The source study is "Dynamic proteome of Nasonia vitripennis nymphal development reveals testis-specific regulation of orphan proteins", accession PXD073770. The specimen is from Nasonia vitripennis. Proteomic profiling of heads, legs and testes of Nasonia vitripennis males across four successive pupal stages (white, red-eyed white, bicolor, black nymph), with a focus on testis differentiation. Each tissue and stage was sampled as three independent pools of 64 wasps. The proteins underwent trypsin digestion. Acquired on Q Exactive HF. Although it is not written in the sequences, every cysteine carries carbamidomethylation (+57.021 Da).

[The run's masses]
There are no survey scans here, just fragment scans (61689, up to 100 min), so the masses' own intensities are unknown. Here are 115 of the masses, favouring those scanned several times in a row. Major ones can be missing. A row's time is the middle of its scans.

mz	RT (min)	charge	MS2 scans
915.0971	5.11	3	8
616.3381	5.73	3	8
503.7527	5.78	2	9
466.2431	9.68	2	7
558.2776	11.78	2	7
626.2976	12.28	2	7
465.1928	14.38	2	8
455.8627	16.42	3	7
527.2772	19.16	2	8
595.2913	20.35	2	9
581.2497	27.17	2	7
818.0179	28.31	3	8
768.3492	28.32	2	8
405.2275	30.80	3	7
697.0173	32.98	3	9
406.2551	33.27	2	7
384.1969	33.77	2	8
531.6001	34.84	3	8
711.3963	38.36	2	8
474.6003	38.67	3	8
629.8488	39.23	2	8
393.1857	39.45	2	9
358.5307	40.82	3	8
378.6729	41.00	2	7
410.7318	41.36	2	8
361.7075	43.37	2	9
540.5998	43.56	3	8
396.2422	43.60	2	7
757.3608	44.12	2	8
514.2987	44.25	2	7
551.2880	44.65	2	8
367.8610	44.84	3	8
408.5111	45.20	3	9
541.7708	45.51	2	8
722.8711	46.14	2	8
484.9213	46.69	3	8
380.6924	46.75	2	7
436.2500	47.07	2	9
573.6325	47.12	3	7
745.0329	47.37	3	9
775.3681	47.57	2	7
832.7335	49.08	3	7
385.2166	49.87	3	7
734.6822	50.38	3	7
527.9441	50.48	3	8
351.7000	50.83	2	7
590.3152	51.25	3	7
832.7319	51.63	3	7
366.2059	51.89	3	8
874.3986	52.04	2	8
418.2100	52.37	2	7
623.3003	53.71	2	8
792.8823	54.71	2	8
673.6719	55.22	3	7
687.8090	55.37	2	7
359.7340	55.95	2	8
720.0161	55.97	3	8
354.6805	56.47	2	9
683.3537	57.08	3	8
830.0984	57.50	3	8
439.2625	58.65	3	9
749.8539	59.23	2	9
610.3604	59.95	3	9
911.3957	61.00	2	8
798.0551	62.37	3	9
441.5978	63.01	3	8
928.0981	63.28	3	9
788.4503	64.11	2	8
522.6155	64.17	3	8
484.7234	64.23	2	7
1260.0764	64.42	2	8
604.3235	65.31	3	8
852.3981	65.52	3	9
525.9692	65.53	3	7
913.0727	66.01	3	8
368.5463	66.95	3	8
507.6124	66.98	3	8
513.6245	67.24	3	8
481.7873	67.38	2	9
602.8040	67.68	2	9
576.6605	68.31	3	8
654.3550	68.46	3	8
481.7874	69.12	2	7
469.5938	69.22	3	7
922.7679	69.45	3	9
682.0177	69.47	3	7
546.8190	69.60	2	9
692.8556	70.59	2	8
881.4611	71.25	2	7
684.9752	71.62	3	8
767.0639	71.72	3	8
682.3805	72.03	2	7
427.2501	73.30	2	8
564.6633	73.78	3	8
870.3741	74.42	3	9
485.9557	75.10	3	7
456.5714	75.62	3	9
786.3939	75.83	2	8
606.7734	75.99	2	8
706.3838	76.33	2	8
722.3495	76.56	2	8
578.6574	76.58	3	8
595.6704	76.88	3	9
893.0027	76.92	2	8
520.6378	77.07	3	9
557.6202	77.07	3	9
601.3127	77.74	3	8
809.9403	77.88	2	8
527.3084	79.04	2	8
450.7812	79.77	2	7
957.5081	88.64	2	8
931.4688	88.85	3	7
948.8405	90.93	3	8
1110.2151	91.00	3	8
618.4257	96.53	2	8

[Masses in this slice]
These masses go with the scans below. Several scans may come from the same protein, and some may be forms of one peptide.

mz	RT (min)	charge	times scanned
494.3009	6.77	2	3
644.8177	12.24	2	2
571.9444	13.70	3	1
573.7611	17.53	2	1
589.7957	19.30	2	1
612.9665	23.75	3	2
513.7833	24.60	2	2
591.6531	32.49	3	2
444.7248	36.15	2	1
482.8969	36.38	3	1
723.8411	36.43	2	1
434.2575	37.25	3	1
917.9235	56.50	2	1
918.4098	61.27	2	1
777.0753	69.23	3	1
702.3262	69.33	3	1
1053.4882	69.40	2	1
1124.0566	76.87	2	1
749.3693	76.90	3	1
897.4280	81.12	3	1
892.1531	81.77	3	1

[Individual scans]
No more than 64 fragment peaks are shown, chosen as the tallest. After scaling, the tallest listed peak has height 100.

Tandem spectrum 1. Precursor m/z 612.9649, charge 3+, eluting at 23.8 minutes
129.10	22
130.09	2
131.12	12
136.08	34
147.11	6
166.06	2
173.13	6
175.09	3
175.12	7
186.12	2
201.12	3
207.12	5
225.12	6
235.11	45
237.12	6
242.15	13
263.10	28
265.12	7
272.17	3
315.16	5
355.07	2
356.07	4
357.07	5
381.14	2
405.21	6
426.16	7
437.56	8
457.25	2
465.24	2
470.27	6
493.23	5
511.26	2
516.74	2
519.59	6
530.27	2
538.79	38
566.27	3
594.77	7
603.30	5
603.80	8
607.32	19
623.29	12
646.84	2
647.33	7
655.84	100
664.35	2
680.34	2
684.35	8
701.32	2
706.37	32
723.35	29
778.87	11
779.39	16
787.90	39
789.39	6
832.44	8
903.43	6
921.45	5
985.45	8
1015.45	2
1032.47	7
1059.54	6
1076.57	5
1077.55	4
Putative peptide: DFYTPHPNVSNRHPR, probable, 90%
Identified fragments: y1 +R (175.12); y2 +P (272.17); y9 (1076.57); y9^2+ (538.79); y10^2+ +H (607.32); y11^2+ +P (655.84); y12^2+ +T (706.37); y13^2+ +Y (787.90); b2 +DF (263.10); b3 +Y (426.16); y9-17 (1059.54); y9-17^2+ (530.27); y11-18^2+ (646.84); y11-17^2+ (647.33); y13-17^2+ (779.39); a2 (235.11); int(YT-28) (237.12); int(YT) (265.12); int(VSNR) (457.25); imm Y (136.08)

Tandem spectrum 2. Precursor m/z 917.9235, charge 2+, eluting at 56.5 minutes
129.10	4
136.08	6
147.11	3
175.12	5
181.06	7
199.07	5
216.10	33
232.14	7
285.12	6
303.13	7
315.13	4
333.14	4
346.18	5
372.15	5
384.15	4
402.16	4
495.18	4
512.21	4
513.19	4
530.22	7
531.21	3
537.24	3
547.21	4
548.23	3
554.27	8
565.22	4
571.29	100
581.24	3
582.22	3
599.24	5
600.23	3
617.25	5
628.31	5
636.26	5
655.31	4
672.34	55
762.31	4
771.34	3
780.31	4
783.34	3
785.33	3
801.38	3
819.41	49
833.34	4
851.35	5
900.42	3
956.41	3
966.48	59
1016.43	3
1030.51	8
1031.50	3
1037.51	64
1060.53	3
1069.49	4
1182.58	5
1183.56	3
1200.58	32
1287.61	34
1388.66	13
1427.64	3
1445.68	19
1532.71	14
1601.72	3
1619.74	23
Putative peptide: SQSSGTSYAFFTPQNGR, secure, 99%
Identified fragments: y1 +R (175.12); y2 +G (232.14); y3 +N (346.18); y5 +PQ (571.29); y6 +T (672.34); y7 +F (819.41); y8 +F (966.48); y9 +A (1037.51); y10 +Y (1200.58); y11 +S (1287.61); y12 +T (1388.66); y13 +G (1445.68); y14 +S (1532.71); y15 +S (1619.74); b2 +SQ (216.10); b3 +S (303.13); b6 +SGT (548.23); b10 (1016.43); y5-17 (554.27); y6-17 (655.31); y10-17 (1183.56); y15-18 (1601.72); b2-17 (199.07); b3-18 (285.12); b4-18 (372.15); b6-18 (530.22); b7-18 (617.25); b8-18 (780.31); b9-18 (851.35); int(SSGT) (333.14); imm Y (136.08)

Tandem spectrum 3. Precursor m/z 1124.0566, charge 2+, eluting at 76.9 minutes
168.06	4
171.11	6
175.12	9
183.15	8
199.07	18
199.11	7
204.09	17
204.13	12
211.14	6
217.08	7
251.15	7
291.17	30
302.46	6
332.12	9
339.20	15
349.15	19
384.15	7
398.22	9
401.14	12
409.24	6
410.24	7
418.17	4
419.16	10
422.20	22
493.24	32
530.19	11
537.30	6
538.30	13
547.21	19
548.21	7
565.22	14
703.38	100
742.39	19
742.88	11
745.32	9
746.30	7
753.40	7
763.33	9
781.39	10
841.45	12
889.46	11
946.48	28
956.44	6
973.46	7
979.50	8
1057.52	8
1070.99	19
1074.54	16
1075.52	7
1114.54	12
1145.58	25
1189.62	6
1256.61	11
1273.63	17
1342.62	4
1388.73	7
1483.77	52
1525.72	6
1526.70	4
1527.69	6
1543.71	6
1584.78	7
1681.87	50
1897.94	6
Putative peptide: QGYSEPTPIQAQGWPIAMSGK via the M+1 peak, secure, 99%
Identified fragments: y2 +GK (204.13); y3 +S (291.17); y4 +M (422.20); y5 +A (493.24); y7 +PI (703.38); y8 +W (889.46); y9 +G (946.48); y10 +Q (1074.54); y11 +A (1145.58); y12 +Q (1273.63); y14 +PI (1483.77); y14^2+ (742.39); y16 +PT (1681.87); y16^2+ (841.45); y18 +SE (1897.94); b3 +QGY (349.15); b5 +SE (565.22); b7 +PT (763.33); b9 +PI (973.46); b14 (1543.71); y10-17 (1057.52); y12-17 (1256.61); b3-17 (332.12); b4-18 (418.17); b4-17 (419.16); b5-18 (547.21); b7-18 (745.32); b7-17 (746.30); b9-17 (956.44); b14-18 (1525.72); b14-17 (1526.70); parent-18^2+ (1114.54); int(PT-28) (171.11); int(PI-28) (183.15); int(SE-18) (199.07); int(PT) (199.11); int(PI) (211.14); int(SE) (217.08); int(PIQ) (339.20); int(PTPI) (409.24); int(PIQA) (410.24); int(PTPIQ) (537.30); int(PIQAQ) (538.30)

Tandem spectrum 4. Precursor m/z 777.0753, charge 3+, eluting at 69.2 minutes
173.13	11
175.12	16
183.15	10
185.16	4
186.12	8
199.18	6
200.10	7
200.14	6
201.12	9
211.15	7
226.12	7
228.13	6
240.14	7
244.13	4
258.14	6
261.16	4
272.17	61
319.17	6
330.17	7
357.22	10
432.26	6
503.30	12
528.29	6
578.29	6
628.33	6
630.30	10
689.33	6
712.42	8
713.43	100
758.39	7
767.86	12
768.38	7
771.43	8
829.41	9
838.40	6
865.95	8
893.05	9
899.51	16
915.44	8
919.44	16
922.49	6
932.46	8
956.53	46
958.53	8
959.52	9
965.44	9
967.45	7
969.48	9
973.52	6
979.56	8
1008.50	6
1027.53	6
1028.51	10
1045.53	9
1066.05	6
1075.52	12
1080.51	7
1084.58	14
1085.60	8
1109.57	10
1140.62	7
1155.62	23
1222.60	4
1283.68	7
Putative peptide: QNFKEPTSIQAQGWPIALSGR via the M+1 peak, secure, 99%
Identified fragments: y1 +R (175.12); y3 +SG (319.17); y4 +L (432.26); y5 +A (503.30); y7 +PI (713.43); y7^2+ (357.22); y8 +W (899.51); y9 +G (956.53); y10 +Q (1084.58); y11 +A (1155.62); y12 +Q (1283.68); b8 (932.46); b9 +I (1045.53); b5-17 (630.30); b9-18 (1027.53); b9-17 (1028.51); b10-18^2+ (578.29); int(SI-28) (173.13); int(PI-28) (183.15); int(QA) (200.10); int(SI) (201.12); int(PI) (211.15); int(KE-18) (240.14); int(KE) (258.14)

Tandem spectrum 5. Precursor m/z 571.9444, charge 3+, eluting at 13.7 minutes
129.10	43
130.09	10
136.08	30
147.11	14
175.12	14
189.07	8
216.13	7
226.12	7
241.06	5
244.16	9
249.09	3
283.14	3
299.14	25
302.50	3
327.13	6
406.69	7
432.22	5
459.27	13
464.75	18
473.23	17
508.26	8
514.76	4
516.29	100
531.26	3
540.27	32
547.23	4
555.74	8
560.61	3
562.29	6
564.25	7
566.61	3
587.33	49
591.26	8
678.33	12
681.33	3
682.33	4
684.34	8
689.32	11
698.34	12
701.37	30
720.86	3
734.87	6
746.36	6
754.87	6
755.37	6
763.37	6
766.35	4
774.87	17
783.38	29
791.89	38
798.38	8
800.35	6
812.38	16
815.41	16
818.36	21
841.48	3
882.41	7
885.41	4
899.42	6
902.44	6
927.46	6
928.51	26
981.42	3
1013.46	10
Putative peptide: MGQRPQNSNNAGGNLR, secure, 99%
Identified fragments: y1 +R (175.12); y4 +GNL (459.27); y5 +G (516.29); y6 +A (587.33); y7 +N (701.37); y8 +N (815.41); y9 +S (902.44); y14^2+ (763.37); y15^2+ +G (791.89); b2 +MG (189.07); b4 +QR (473.23); b6 +PQ (698.34); b7 +N (812.38); b7^2+ (406.69); b8 +S (899.42); b9 +N (1013.46); b10^2+ +N (564.25); y7-17 (684.34); y8-17 (798.38); y9-17 (885.41); y14-17^2+ (754.87); y15-17^2+ (783.38); b8-17 (882.41); b10-17^2+ (555.74); b11-17^2+ (591.26); int(PQ) (226.12); y14-17^2+ isotope (755.37)
Probably co-isolated: YYEGAEGNNK/2 at m/z 572.75, with y1 (147.11); b2 (327.13); y4 (432.22); y7 (689.32); y8 (818.36); y9 (981.42)

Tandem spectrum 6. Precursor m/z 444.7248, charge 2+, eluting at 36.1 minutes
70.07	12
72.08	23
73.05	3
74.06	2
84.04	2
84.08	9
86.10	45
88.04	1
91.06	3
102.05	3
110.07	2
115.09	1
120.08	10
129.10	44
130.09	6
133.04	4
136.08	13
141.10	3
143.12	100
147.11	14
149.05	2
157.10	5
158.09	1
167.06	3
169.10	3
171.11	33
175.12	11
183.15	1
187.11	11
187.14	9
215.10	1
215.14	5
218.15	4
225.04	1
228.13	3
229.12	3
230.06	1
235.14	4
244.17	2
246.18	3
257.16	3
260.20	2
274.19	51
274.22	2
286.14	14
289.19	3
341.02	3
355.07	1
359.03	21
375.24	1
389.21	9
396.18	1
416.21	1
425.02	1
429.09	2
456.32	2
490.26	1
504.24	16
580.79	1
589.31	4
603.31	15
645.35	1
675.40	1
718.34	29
Putative peptide: GLDVDDVR, secure, 99%
Identified fragments: y1 +R (175.12); y2 +V (274.19); y3 +D (389.21); y4 +D (504.24); y5 +V (603.31); y6 +D (718.34); y7^2+ +L (416.21); b2 +GL (171.11); b3 +D (286.14); y1-17 (158.09); y2-17 (257.16); a2 (143.12); int(DV-28) (187.11); int(DV) (215.10); int(LD) (229.12); imm V (72.08); imm L/I (86.10); imm D (88.04)

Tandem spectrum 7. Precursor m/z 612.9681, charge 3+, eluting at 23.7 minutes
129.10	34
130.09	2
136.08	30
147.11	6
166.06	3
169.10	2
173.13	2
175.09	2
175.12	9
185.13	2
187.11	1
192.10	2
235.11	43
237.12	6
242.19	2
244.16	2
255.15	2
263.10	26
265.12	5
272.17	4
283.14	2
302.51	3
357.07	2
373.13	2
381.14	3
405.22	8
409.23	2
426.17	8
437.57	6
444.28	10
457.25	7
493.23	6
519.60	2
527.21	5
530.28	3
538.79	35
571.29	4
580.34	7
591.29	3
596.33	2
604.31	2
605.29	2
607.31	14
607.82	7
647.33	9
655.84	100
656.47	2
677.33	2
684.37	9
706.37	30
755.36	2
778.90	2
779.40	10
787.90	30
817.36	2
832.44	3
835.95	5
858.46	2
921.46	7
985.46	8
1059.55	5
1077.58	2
Same precursor as scan 1 and at about the same time. Recurring here: that scan's b3, y1, y2, y9^2+, y10^2+, y11^2+, y12^2+ and y13^2+.
Putative peptide: DFYTPHPNVSNRHPR, secure, 99%
Identified fragments: y1 +R (175.12); y2 +P (272.17); y3 +H (409.23); y9^2+ (538.79); y10^2+ +H (607.31); y11^2+ +P (655.84); y12^2+ +T (706.37); y13^2+ +Y (787.90); b2 +DF (263.10); b3 +Y (426.17); b4 +T (527.21); y2-17 (255.15); y9-17 (1059.55); y9-17^2+ (530.28); y11-17^2+ (647.33); a2 (235.11); int(VS-18) (169.10); int(VS) (187.11); int(YT-28) (237.12); int(YT) (265.12); int(VSNR) (457.25); imm Y (136.08)

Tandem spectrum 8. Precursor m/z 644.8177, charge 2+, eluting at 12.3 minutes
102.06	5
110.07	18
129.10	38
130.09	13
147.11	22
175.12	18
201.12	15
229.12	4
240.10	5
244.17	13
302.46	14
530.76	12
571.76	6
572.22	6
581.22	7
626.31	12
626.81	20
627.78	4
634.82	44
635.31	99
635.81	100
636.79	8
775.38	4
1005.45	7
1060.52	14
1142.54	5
Putative peptide: EVNEFRETHK, probable, 90%
Identified fragments: y1 +K (147.11); y8 (1060.52); y8^2+ (530.76); b2 +EV (229.12); b6 (775.38); b8 +ET (1005.45); b9 +H (1142.54); b9^2+ (571.76); y1-18 (129.10); y1-17 (130.09); a1 (102.06); a2 (201.12); parent-18^2+ (635.81); imm H (110.07)

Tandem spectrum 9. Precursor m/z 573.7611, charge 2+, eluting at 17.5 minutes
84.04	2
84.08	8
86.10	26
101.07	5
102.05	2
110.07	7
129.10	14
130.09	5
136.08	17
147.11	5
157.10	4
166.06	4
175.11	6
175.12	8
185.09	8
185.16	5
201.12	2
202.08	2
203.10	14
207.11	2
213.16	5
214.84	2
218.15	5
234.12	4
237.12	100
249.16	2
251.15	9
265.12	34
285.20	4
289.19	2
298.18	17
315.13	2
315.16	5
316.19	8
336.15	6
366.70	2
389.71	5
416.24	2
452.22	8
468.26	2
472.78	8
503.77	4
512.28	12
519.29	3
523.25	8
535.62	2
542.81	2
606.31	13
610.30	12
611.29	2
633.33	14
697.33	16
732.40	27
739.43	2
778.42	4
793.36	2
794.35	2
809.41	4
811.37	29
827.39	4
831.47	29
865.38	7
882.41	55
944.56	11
Putative peptide: TYANSSAGGYR, secure, 99%
Identified fragments: y1 +R (175.12); y4 +GGY (452.22); y6 +SA (610.30); y7 +S (697.33); y8 +N (811.37); y9 +A (882.41); b2 +TY (265.12); b3 +A (336.15); y8-18 (793.36); y8-17 (794.35); y9-17 (865.38); a2 (237.12); int(NS) (202.08); imm Y (136.08)

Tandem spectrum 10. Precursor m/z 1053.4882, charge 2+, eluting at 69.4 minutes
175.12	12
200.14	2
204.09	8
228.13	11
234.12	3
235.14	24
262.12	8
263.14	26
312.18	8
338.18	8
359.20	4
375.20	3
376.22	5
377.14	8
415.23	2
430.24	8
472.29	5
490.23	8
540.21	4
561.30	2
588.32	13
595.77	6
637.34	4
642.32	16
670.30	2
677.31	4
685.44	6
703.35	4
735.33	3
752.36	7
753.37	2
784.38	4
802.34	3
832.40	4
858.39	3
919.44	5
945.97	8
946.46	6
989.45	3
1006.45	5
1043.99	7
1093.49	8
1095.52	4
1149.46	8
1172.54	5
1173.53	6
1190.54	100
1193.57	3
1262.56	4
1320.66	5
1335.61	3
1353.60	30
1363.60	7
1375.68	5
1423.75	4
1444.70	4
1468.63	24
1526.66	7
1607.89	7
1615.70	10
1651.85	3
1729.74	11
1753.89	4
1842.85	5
Putative peptide: YVINFDYPSSSEDYIHR via the M+1 peak, secure, 99%
Identified fragments: y1 +R (175.12); y2 +H (312.18); y4 +YI (588.32); y5 +D (703.35); y6 +E (832.40); y7 +S (919.44); y8 +S (1006.45); y9 +S (1093.49); y10 +P (1190.54); y10^2+ (595.77); y11 +Y (1353.60); y11^2+ (677.31); y12 +D (1468.63); y13 +F (1615.70); y14 +N (1729.74); y15 +I (1842.85); b2 +YV (263.14); b3 +I (376.22); b5 +NF (637.34); b6 +D (752.36); y10-18 (1172.54); y10-17 (1173.53); y11-18 (1335.61); b6-17 (735.33); a2 (235.14); int(IN-28) (200.14); int(IN) (228.13); int(NF-28) (234.12); int(NF) (262.12); int(INF) (375.20); int(INFD) (490.23); int(NFDY) (540.21)

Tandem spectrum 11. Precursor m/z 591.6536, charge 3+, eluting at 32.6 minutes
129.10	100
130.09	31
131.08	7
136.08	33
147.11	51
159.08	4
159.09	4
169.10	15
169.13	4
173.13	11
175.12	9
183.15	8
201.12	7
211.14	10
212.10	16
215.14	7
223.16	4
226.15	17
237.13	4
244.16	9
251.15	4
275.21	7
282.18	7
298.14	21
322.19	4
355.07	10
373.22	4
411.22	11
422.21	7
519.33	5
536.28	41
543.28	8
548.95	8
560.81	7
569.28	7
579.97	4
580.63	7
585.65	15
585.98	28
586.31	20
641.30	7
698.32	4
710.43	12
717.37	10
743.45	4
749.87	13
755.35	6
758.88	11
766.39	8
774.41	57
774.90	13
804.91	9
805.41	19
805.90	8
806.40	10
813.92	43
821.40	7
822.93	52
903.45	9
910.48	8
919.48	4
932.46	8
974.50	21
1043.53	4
Putative peptide: KPNWDNETLRPFKK, secure, 99%
Identified fragments: y1 +K (147.11); y2 +K (275.21); y4 +PF (519.33); y11^2+ (717.37); y13^2+ +PN (822.93); y13^3+ (548.95); b2 +KP (226.15); b5 +NWD (641.30); b6 +N (755.35); b12^2+ (749.87); b13^2+ +K (813.92); y1-18 (129.10); y1-17 (130.09); b3-18 (322.19); b13-18^2+ (804.91); b13-17^2+ (805.41); parent-18^3+ (585.65); parent-17^3+ (585.98); int(PN) (212.10); int(TL) (215.14); int(PFK) (373.22); imm W (159.09)

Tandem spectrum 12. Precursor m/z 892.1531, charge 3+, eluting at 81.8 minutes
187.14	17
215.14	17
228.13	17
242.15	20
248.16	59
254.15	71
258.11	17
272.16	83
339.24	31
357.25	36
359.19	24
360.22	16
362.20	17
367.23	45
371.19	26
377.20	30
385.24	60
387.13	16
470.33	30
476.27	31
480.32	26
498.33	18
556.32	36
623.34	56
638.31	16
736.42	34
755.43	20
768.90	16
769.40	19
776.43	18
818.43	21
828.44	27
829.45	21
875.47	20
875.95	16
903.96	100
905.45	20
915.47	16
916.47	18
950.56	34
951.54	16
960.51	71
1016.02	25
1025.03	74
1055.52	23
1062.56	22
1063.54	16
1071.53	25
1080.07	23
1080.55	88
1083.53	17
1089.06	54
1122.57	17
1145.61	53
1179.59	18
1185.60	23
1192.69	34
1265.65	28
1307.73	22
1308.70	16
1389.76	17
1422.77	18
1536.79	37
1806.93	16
Putative peptide: LGTLLQEIGNVNDDGGKTIIFVETK, probable, 90%
Identified fragments: y2 +TK (248.16); y3 +E (377.20); y4 +V (476.27); y5 +F (623.34); y6 +I (736.42); y8 +TI (950.56); y11 +GGK (1192.69); y12 +D (1307.73); y13 +D (1422.77); y14 +N (1536.79); y14^2+ (768.90); y15^2+ +V (818.43); y17 +GN (1806.93); y17^2+ (903.96); y18^2+ +I (960.51); y19^2+ +E (1025.03); y20^2+ +Q (1089.06); y21^2+ +L (1145.61); b3 +LGT (272.16); b4 +L (385.24); b5 +L (498.33); b7 +QE (755.43); y3-18 (359.19); y19-18^2+ (1016.02); y20-18^2+ (1080.07); y20-17^2+ (1080.55); b3-18 (254.15); b4-18 (367.23); b5-18 (480.32); a4 (357.25); a5 (470.33); int(TL-28) (187.14); int(TL) (215.14); int(LQ) (242.15); int(QE) (258.11); int(LQE) (371.19); y14^2+ isotope (769.40)

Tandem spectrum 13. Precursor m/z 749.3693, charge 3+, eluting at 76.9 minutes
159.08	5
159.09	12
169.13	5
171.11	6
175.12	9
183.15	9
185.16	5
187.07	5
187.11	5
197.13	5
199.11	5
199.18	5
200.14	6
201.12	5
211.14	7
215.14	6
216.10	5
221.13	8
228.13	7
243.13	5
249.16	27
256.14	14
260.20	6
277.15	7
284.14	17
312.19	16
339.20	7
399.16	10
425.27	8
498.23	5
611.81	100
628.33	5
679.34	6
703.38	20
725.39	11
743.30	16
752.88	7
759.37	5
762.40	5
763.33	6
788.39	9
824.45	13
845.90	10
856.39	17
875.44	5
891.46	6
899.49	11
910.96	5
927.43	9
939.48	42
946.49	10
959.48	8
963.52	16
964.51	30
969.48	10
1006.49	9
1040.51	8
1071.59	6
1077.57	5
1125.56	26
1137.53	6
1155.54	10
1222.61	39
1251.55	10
Putative peptide: QGYSEPTPIQAQGWPIAMSGK, uncertain, 60%; else anything else, uncertain, 40%
Identified fragments: y7 (703.38); y9 +GW (946.49); b7 (763.33); y2-17 (187.11); b11-17 (1155.54); imm W (159.09)
Probably co-isolated: LYPWDVNSTYIK/2 at m/z 749.88, with y2 (260.20); b2 (277.15); y7 (824.45); y8 (939.48); y9 (1125.56); y10 (1222.61)

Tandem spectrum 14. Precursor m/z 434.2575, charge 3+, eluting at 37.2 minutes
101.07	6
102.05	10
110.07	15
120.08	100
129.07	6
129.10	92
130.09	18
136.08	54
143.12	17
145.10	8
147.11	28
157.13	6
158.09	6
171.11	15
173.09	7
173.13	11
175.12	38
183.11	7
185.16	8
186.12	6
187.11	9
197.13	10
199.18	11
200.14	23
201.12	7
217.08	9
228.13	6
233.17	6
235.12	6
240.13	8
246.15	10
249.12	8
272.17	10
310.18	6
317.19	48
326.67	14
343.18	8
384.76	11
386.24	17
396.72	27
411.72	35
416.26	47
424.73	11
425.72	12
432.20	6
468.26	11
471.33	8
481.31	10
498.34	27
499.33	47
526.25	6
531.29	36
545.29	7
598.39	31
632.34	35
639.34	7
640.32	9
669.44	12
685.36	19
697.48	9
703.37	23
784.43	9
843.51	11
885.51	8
Putative peptide: KGSILVATDVAAR, secure, 99%
Identified fragments: y1 +R (175.12); y2 +A (246.15); y3 +A (317.19); y4 +V (416.26); y5 +D (531.29); y6 +T (632.34); y7 +A (703.37); b2 +KG (186.12); b4 +SI (386.24); b5 +L (499.33); b6 +V (598.39); b7 +A (669.44); b9 +TD (885.51); y1-17 (158.09); y7-18 (685.36); y7-18^2+ (343.18); y8-18 (784.43); b5-18 (481.31); a5 (471.33)

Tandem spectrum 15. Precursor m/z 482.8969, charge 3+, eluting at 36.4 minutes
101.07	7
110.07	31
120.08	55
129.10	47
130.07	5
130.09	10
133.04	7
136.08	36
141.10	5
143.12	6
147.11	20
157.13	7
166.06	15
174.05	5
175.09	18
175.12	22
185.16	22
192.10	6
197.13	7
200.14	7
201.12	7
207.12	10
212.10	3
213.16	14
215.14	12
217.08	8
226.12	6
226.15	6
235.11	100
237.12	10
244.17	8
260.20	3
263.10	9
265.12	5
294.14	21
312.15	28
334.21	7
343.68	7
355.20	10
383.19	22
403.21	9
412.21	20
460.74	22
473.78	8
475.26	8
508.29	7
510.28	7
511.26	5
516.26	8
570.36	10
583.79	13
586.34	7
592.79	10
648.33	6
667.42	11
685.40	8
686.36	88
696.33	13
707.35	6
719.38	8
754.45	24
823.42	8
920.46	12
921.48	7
Against scan 1, this peptide measures about 390.20 Da lighter. The peaks in common include scan 1's b2 and y1. Shifted by that mass, divided by the ion's charge: scan 1's y9 to 686.36 (y6 here), y9^2+ to 343.68 (y6^2+ here), y10^2+ to 412.21 (y7^2+ here), y11^2+ to 460.74 (y8^2+ here), y12^2+ to 511.26 (y9^2+ here).
Putative peptide: DFYTPHPNVSNR, secure, 99%
Identified fragments: y1 +R (175.12); y4 +VSN (475.26); y6 +PN (686.36); y6^2+ (343.68); y7 +H (823.42); y7^2+ (412.21); y8 +P (920.46); y8^2+ (460.74); y9^2+ +T (511.26); y10^2+ +Y (592.79); b2 +DF (263.10); y7-18^2+ (403.21); y10-18^2+ (583.79); a2 (235.11); int(PN) (212.10); int(YT-28) (237.12); int(YT) (265.12); imm H (110.07); imm F (120.08); imm Y (136.08)

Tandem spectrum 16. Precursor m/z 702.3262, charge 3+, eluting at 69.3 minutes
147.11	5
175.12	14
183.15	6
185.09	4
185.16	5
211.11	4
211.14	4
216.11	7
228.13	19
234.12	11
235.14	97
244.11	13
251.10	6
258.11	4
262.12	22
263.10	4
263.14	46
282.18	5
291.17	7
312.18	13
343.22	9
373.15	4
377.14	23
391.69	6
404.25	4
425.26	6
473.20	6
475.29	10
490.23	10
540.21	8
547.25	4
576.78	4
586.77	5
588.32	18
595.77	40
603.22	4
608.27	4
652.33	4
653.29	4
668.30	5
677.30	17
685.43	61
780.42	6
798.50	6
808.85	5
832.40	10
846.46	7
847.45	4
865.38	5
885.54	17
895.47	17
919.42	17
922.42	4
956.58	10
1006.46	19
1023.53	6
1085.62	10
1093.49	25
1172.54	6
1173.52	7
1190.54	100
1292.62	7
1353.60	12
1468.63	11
Putative peptide: YVINFDYPSSSEDYIHR, secure, 99%
Identified fragments: y1 +R (175.12); y2 +H (312.18); y3 +I (425.26); y4 +Y (588.32); y6 +ED (832.40); y7 +S (919.42); y8 +S (1006.46); y9 +S (1093.49); y9^2+ (547.25); y10 +P (1190.54); y10^2+ (595.77); y11 +Y (1353.60); y11^2+ (677.30); y12 +D (1468.63); y14^2+ +NF (865.38); b2 +YV (263.14); y10-18 (1172.54); y10-17 (1173.52); y10-18^2+ (586.77); y11-18^2+ (668.30); a2 (235.14); int(PS) (185.09); int(IN) (228.13); int(NF-28) (234.12); int(NF) (262.12); int(FD) (263.10); int(NFD) (377.14); int(INFD) (490.23); int(NFDY) (540.21); int(PSSSED) (603.22)

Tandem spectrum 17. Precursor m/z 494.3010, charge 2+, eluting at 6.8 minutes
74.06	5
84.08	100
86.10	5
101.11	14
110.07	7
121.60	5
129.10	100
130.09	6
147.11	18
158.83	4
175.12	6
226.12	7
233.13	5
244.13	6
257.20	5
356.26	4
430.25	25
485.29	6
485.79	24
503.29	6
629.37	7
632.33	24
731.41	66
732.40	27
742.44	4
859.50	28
Putative peptide: KKVENITR, secure, 99%
Identified fragments: y1 +R (175.12); y4 +NIT (503.29); y5 +E (632.33); y6 +V (731.41); y7 +K (859.50); y7^2+ (430.25); b2 +KK (257.20); b3 +V (356.26); a1 (101.11); parent-18^2+ (485.29); parent-17^2+ (485.79); imm T (74.06); imm K-17 (84.08); imm L/I (86.10)

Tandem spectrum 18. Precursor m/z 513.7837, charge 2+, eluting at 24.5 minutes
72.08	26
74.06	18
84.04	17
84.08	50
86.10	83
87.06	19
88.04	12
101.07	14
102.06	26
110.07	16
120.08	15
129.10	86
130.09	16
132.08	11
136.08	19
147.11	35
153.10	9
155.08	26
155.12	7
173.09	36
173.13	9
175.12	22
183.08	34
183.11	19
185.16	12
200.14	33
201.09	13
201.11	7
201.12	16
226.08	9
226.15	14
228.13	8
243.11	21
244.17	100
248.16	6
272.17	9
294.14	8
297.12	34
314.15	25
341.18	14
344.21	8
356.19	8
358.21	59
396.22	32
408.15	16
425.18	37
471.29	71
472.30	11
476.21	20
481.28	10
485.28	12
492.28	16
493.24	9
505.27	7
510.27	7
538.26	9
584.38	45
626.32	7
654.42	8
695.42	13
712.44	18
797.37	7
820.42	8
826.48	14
Putative peptide: EANQIINPK, secure, 99%
Identified fragments: y1 +K (147.11); y2 +P (244.17); y3 +N (358.21); y4 +I (471.29); y5 +I (584.38); y6 +Q (712.44); y7 +N (826.48); b2 +EA (201.09); y1-18 (129.10); y1-17 (130.09); y2-18 (226.15); y3-17 (341.18); y6-17 (695.42); b2-18 (183.08); b3-18 (297.12); b4-18 (425.18); b5-18 (538.26); a1 (102.06); a2 (173.09); parent-17^2+ (505.27); int(IN-28) (200.14); int(IN) (228.13); int(NQ) (243.11); int(ANQ) (314.15); int(NQI) (356.19); imm E-18 (84.04); imm K-17 (84.08); imm L/I (86.10); imm N (87.06); imm Q (101.07)

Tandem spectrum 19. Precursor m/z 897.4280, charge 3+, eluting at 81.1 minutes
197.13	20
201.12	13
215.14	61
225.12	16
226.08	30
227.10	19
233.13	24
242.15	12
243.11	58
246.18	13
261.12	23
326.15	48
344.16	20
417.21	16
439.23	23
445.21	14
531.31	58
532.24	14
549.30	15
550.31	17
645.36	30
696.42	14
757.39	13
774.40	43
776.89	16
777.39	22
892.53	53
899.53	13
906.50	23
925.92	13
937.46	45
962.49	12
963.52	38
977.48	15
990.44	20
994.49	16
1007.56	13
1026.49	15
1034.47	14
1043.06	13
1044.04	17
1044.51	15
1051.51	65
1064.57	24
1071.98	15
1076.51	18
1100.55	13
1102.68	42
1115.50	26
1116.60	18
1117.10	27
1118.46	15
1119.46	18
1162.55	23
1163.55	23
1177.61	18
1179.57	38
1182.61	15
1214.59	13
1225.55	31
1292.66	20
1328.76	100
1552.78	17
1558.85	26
Putative peptide: CTYLVLDEADRM(ox)LDMGFEPQIR via the M+2 peak, outside chance, 30%; else ISISNNSLYNNKPENDQDYSFVK via the M+1 peak, outside chance, 10%; else CTYLVLDEADRMLDM(ox)GFEPQIR via the M+2 peak, outside chance, 5%; else anything else, uncertain, 55%
Identified fragments, assuming the first: y8 (977.48); y17^2+ (1026.49)

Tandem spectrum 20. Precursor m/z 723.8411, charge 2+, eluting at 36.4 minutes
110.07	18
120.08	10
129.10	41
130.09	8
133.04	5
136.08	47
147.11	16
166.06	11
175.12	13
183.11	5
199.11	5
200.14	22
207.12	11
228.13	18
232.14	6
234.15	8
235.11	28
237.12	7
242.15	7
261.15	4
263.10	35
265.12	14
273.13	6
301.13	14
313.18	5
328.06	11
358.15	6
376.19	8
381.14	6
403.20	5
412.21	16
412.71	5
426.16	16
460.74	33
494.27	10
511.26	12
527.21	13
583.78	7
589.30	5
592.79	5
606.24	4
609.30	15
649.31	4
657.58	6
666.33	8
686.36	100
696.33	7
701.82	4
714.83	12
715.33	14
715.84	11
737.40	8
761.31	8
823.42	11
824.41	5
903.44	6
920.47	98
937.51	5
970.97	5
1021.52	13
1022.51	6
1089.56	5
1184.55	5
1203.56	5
Same neutral mass as scan 15, at another charge and at about the same time. Recurring here: that scan's y1, y6, y7, y7^2+, y8, y8^2+, y9^2+ and y10^2+.
Putative peptide: DFYTPHPNVSNR, secure, 99%
Identified fragments: y1 +R (175.12); y3 +SN (376.19); y5 +NV (589.30); y6 +P (686.36); y7 +H (823.42); y7^2+ (412.21); y8 +P (920.47); y8^2+ (460.74); y9 +T (1021.52); y9^2+ (511.26); y10^2+ +Y (592.79); y11^2+ +F (666.33); b2 +DF (263.10); b3 +Y (426.16); b4 +T (527.21); b6 +PH (761.31); y7-18^2+ (403.20); y8-17 (903.44); y10-18^2+ (583.78); b5-18 (606.24); parent-18^2+ (714.83); parent-17^2+ (715.33); int(TP) (199.11); int(YT-28) (237.12); int(YT) (265.12); imm H (110.07); imm F (120.08); imm Y (136.08)

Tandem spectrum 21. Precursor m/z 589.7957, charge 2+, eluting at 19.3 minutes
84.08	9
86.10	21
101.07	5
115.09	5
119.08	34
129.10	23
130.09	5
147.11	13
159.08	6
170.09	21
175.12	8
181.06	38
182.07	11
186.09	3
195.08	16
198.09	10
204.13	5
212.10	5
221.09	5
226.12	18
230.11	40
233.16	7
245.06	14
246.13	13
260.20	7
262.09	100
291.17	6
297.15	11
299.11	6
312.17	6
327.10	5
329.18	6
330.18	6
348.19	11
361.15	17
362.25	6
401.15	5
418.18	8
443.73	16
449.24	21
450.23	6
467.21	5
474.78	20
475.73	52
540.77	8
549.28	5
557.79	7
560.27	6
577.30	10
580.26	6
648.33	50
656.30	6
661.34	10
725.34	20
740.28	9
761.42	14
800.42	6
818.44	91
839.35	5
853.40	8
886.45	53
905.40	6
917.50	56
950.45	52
Putative peptide: NM(ox)VGIAQTGSGK, secure, 99%
Identified fragments: y1 +K (147.11); y2 +G (204.13); y3 +S (291.17); y4 +G (348.19); y5 +T (449.24); y6 +Q (577.30); y7 +A (648.33); y8 +I (761.42); y9 +G (818.44); y10 +V (917.50); b2 +NM(ox) (262.09); b3 +V (361.15); b4 +G (418.18); y1-18 (129.10); y1-17 (130.09); y4-18 (330.18); y6-17 (560.27); y9-18 (800.42); b2-64 (198.09); b2-17 (245.06); b3-64 (297.15); b4-17 (401.15); parent-64^2+ (557.79); int(TG) (159.08); int(QT-18) (212.10); int(QT) (230.11); imm K-17 (84.08); imm L/I (86.10); imm Q (101.07)

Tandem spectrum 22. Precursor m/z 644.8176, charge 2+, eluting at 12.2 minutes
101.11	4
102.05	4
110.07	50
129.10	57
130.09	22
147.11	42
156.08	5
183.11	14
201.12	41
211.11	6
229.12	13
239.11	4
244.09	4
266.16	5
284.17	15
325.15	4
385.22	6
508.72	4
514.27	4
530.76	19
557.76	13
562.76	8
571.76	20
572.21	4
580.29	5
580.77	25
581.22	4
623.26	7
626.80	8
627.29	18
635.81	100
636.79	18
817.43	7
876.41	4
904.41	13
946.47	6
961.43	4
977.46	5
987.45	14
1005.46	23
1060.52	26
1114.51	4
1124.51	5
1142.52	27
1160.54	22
The same precursor as scan 8 and at about the same time. The peaks in common include scan 8's b2, b8, b9, b9^2+, y1, y8 and y8^2+.
Putative peptide: EVNEFRETHK, secure, 99%
Identified fragments: y1 +K (147.11); y2 +H (284.17); y3 +T (385.22); y4 +E (514.27); y6 +FR (817.43); y7 +E (946.47); y8 +N (1060.52); y8^2+ (530.76); y9^2+ +V (580.29); b2 +EV (229.12); b7 (904.41); b8 +T (1005.46); b9 +H (1142.52); b9^2+ (571.76); y1-18 (129.10); y1-17 (130.09); y2-18 (266.16); b2-18 (211.11); b3-18 (325.15); b8-18 (987.45); b9-18 (1124.51); b9-18^2+ (562.76); a1 (102.05); a2 (201.12); a8 (977.46); parent-18^2+ (635.81); int(TH) (239.11); int(NE) (244.09); imm K (101.11); imm H (110.07)

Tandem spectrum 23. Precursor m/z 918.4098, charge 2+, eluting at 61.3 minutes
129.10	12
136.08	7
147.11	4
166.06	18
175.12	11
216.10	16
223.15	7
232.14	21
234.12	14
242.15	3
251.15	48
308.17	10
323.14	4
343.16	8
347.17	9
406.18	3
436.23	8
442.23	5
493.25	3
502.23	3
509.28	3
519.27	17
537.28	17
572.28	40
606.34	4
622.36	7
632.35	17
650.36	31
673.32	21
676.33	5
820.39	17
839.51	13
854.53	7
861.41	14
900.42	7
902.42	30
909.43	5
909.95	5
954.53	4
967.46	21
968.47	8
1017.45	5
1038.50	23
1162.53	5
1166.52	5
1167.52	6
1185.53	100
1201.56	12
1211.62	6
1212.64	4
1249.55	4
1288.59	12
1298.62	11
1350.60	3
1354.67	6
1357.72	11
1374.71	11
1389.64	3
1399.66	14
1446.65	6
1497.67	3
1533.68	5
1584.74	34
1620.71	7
Compared with scan 2, the neutral mass is about 0.97 Da heavier. The peaks in common include that scan's b2, y1 and y2. Shifted by that mass: scan 2's y5 to 572.28, y6 to 673.32, y7 to 820.39, y8 to 967.46, y9 to 1038.50.
Putative peptide: SQSSGTSYAFFTPQN(deam)GR, secure, 99%
Identified fragments: y1 +R (175.12); y2 +G (232.14); y3 +N(deam) (347.17); y5 +PQ (572.28); y6 +T (673.32); y7 +F (820.39); y8 +F (967.46); y9 +A (1038.50); y10 +Y (1201.56); y11 +S (1288.59); y12 +T (1389.64); y13 +G (1446.65); y14 +S (1533.68); y15 +S (1620.71); b2 +SQ (216.10); imm Y (136.08)

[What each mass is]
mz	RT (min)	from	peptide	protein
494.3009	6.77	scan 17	KKVENITR	RNA helicase (A0A7M7QJ42)
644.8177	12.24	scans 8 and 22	EVNEFRETHK	RNA helicase (A0A7M7QJ42)
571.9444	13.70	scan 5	MGQRPQNSNNAGGNLR	RNA helicase (A0A7M7QJ42)
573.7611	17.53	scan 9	TYANSSAGGYR	RNA helicase (A0A7M7QJ42)
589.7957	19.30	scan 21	NM(ox)VGIAQTGSGK	RNA helicase (A0A7M7QJ42)
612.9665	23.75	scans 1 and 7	DFYTPHPNVSNRHPR	RNA helicase (A0A7M7QJ42)
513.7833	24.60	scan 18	EANQIINPK	RNA helicase (A0A7M7QJ42)
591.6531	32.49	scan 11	KPNWDNETLRPFKK	RNA helicase (A0A7M7QJ42)
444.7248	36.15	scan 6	GLDVDDVR	RNA helicase (A0A7M7QJ42)
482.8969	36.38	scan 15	DFYTPHPNVSNR	RNA helicase (A0A7M7QJ42)
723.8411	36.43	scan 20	DFYTPHPNVSNR	RNA helicase (A0A7M7QJ42)
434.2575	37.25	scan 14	KGSILVATDVAAR	RNA helicase (A0A7M7QJ42)
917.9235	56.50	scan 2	SQSSGTSYAFFTPQNGR	RNA helicase (A0A7M7QJ42)
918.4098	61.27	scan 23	SQSSGTSYAFFTPQN(deam)GR	RNA helicase (A0A7M7QJ42)
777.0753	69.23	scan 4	QNFKEPTSIQAQGWPIALSGR via the M+1 peak	a variant or close relative of RNA helicase (A0A7M7QJ42)
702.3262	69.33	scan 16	YVINFDYPSSSEDYIHR	RNA helicase (A0A7M7QJ42)
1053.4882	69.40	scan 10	YVINFDYPSSSEDYIHR via the M+1 peak	RNA helicase (A0A7M7QJ42)
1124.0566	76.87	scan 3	QGYSEPTPIQAQGWPIAMSGK via the M+1 peak	RNA helicase (A0A7M7QJ42)
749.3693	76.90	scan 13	QGYSEPTPIQAQGWPIAMSGK (uncertain)	RNA helicase (A0A7M7QJ42), if the peptide is right
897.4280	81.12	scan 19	CTYLVLDEADRM(ox)LDMGFEPQIR via the M+2 peak (only a guess)	RNA helicase (A0A7M7QJ42), if the peptide is right
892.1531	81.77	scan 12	LGTLLQEIGNVNDDGGKTIIFVETK	RNA helicase (A0A7M7QJ42)

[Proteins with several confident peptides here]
- Scans 1, 2, 3, 4, 5, 6, 7, 8, 9, 10, 11, 12, 14, 15, 16, 17, 18, 20, 21, 22 and 23: 16 peptides of RNA helicase (100119520, A0A7M7QJ42) or of its close relatives. Scans 13 and 19 may belong here too.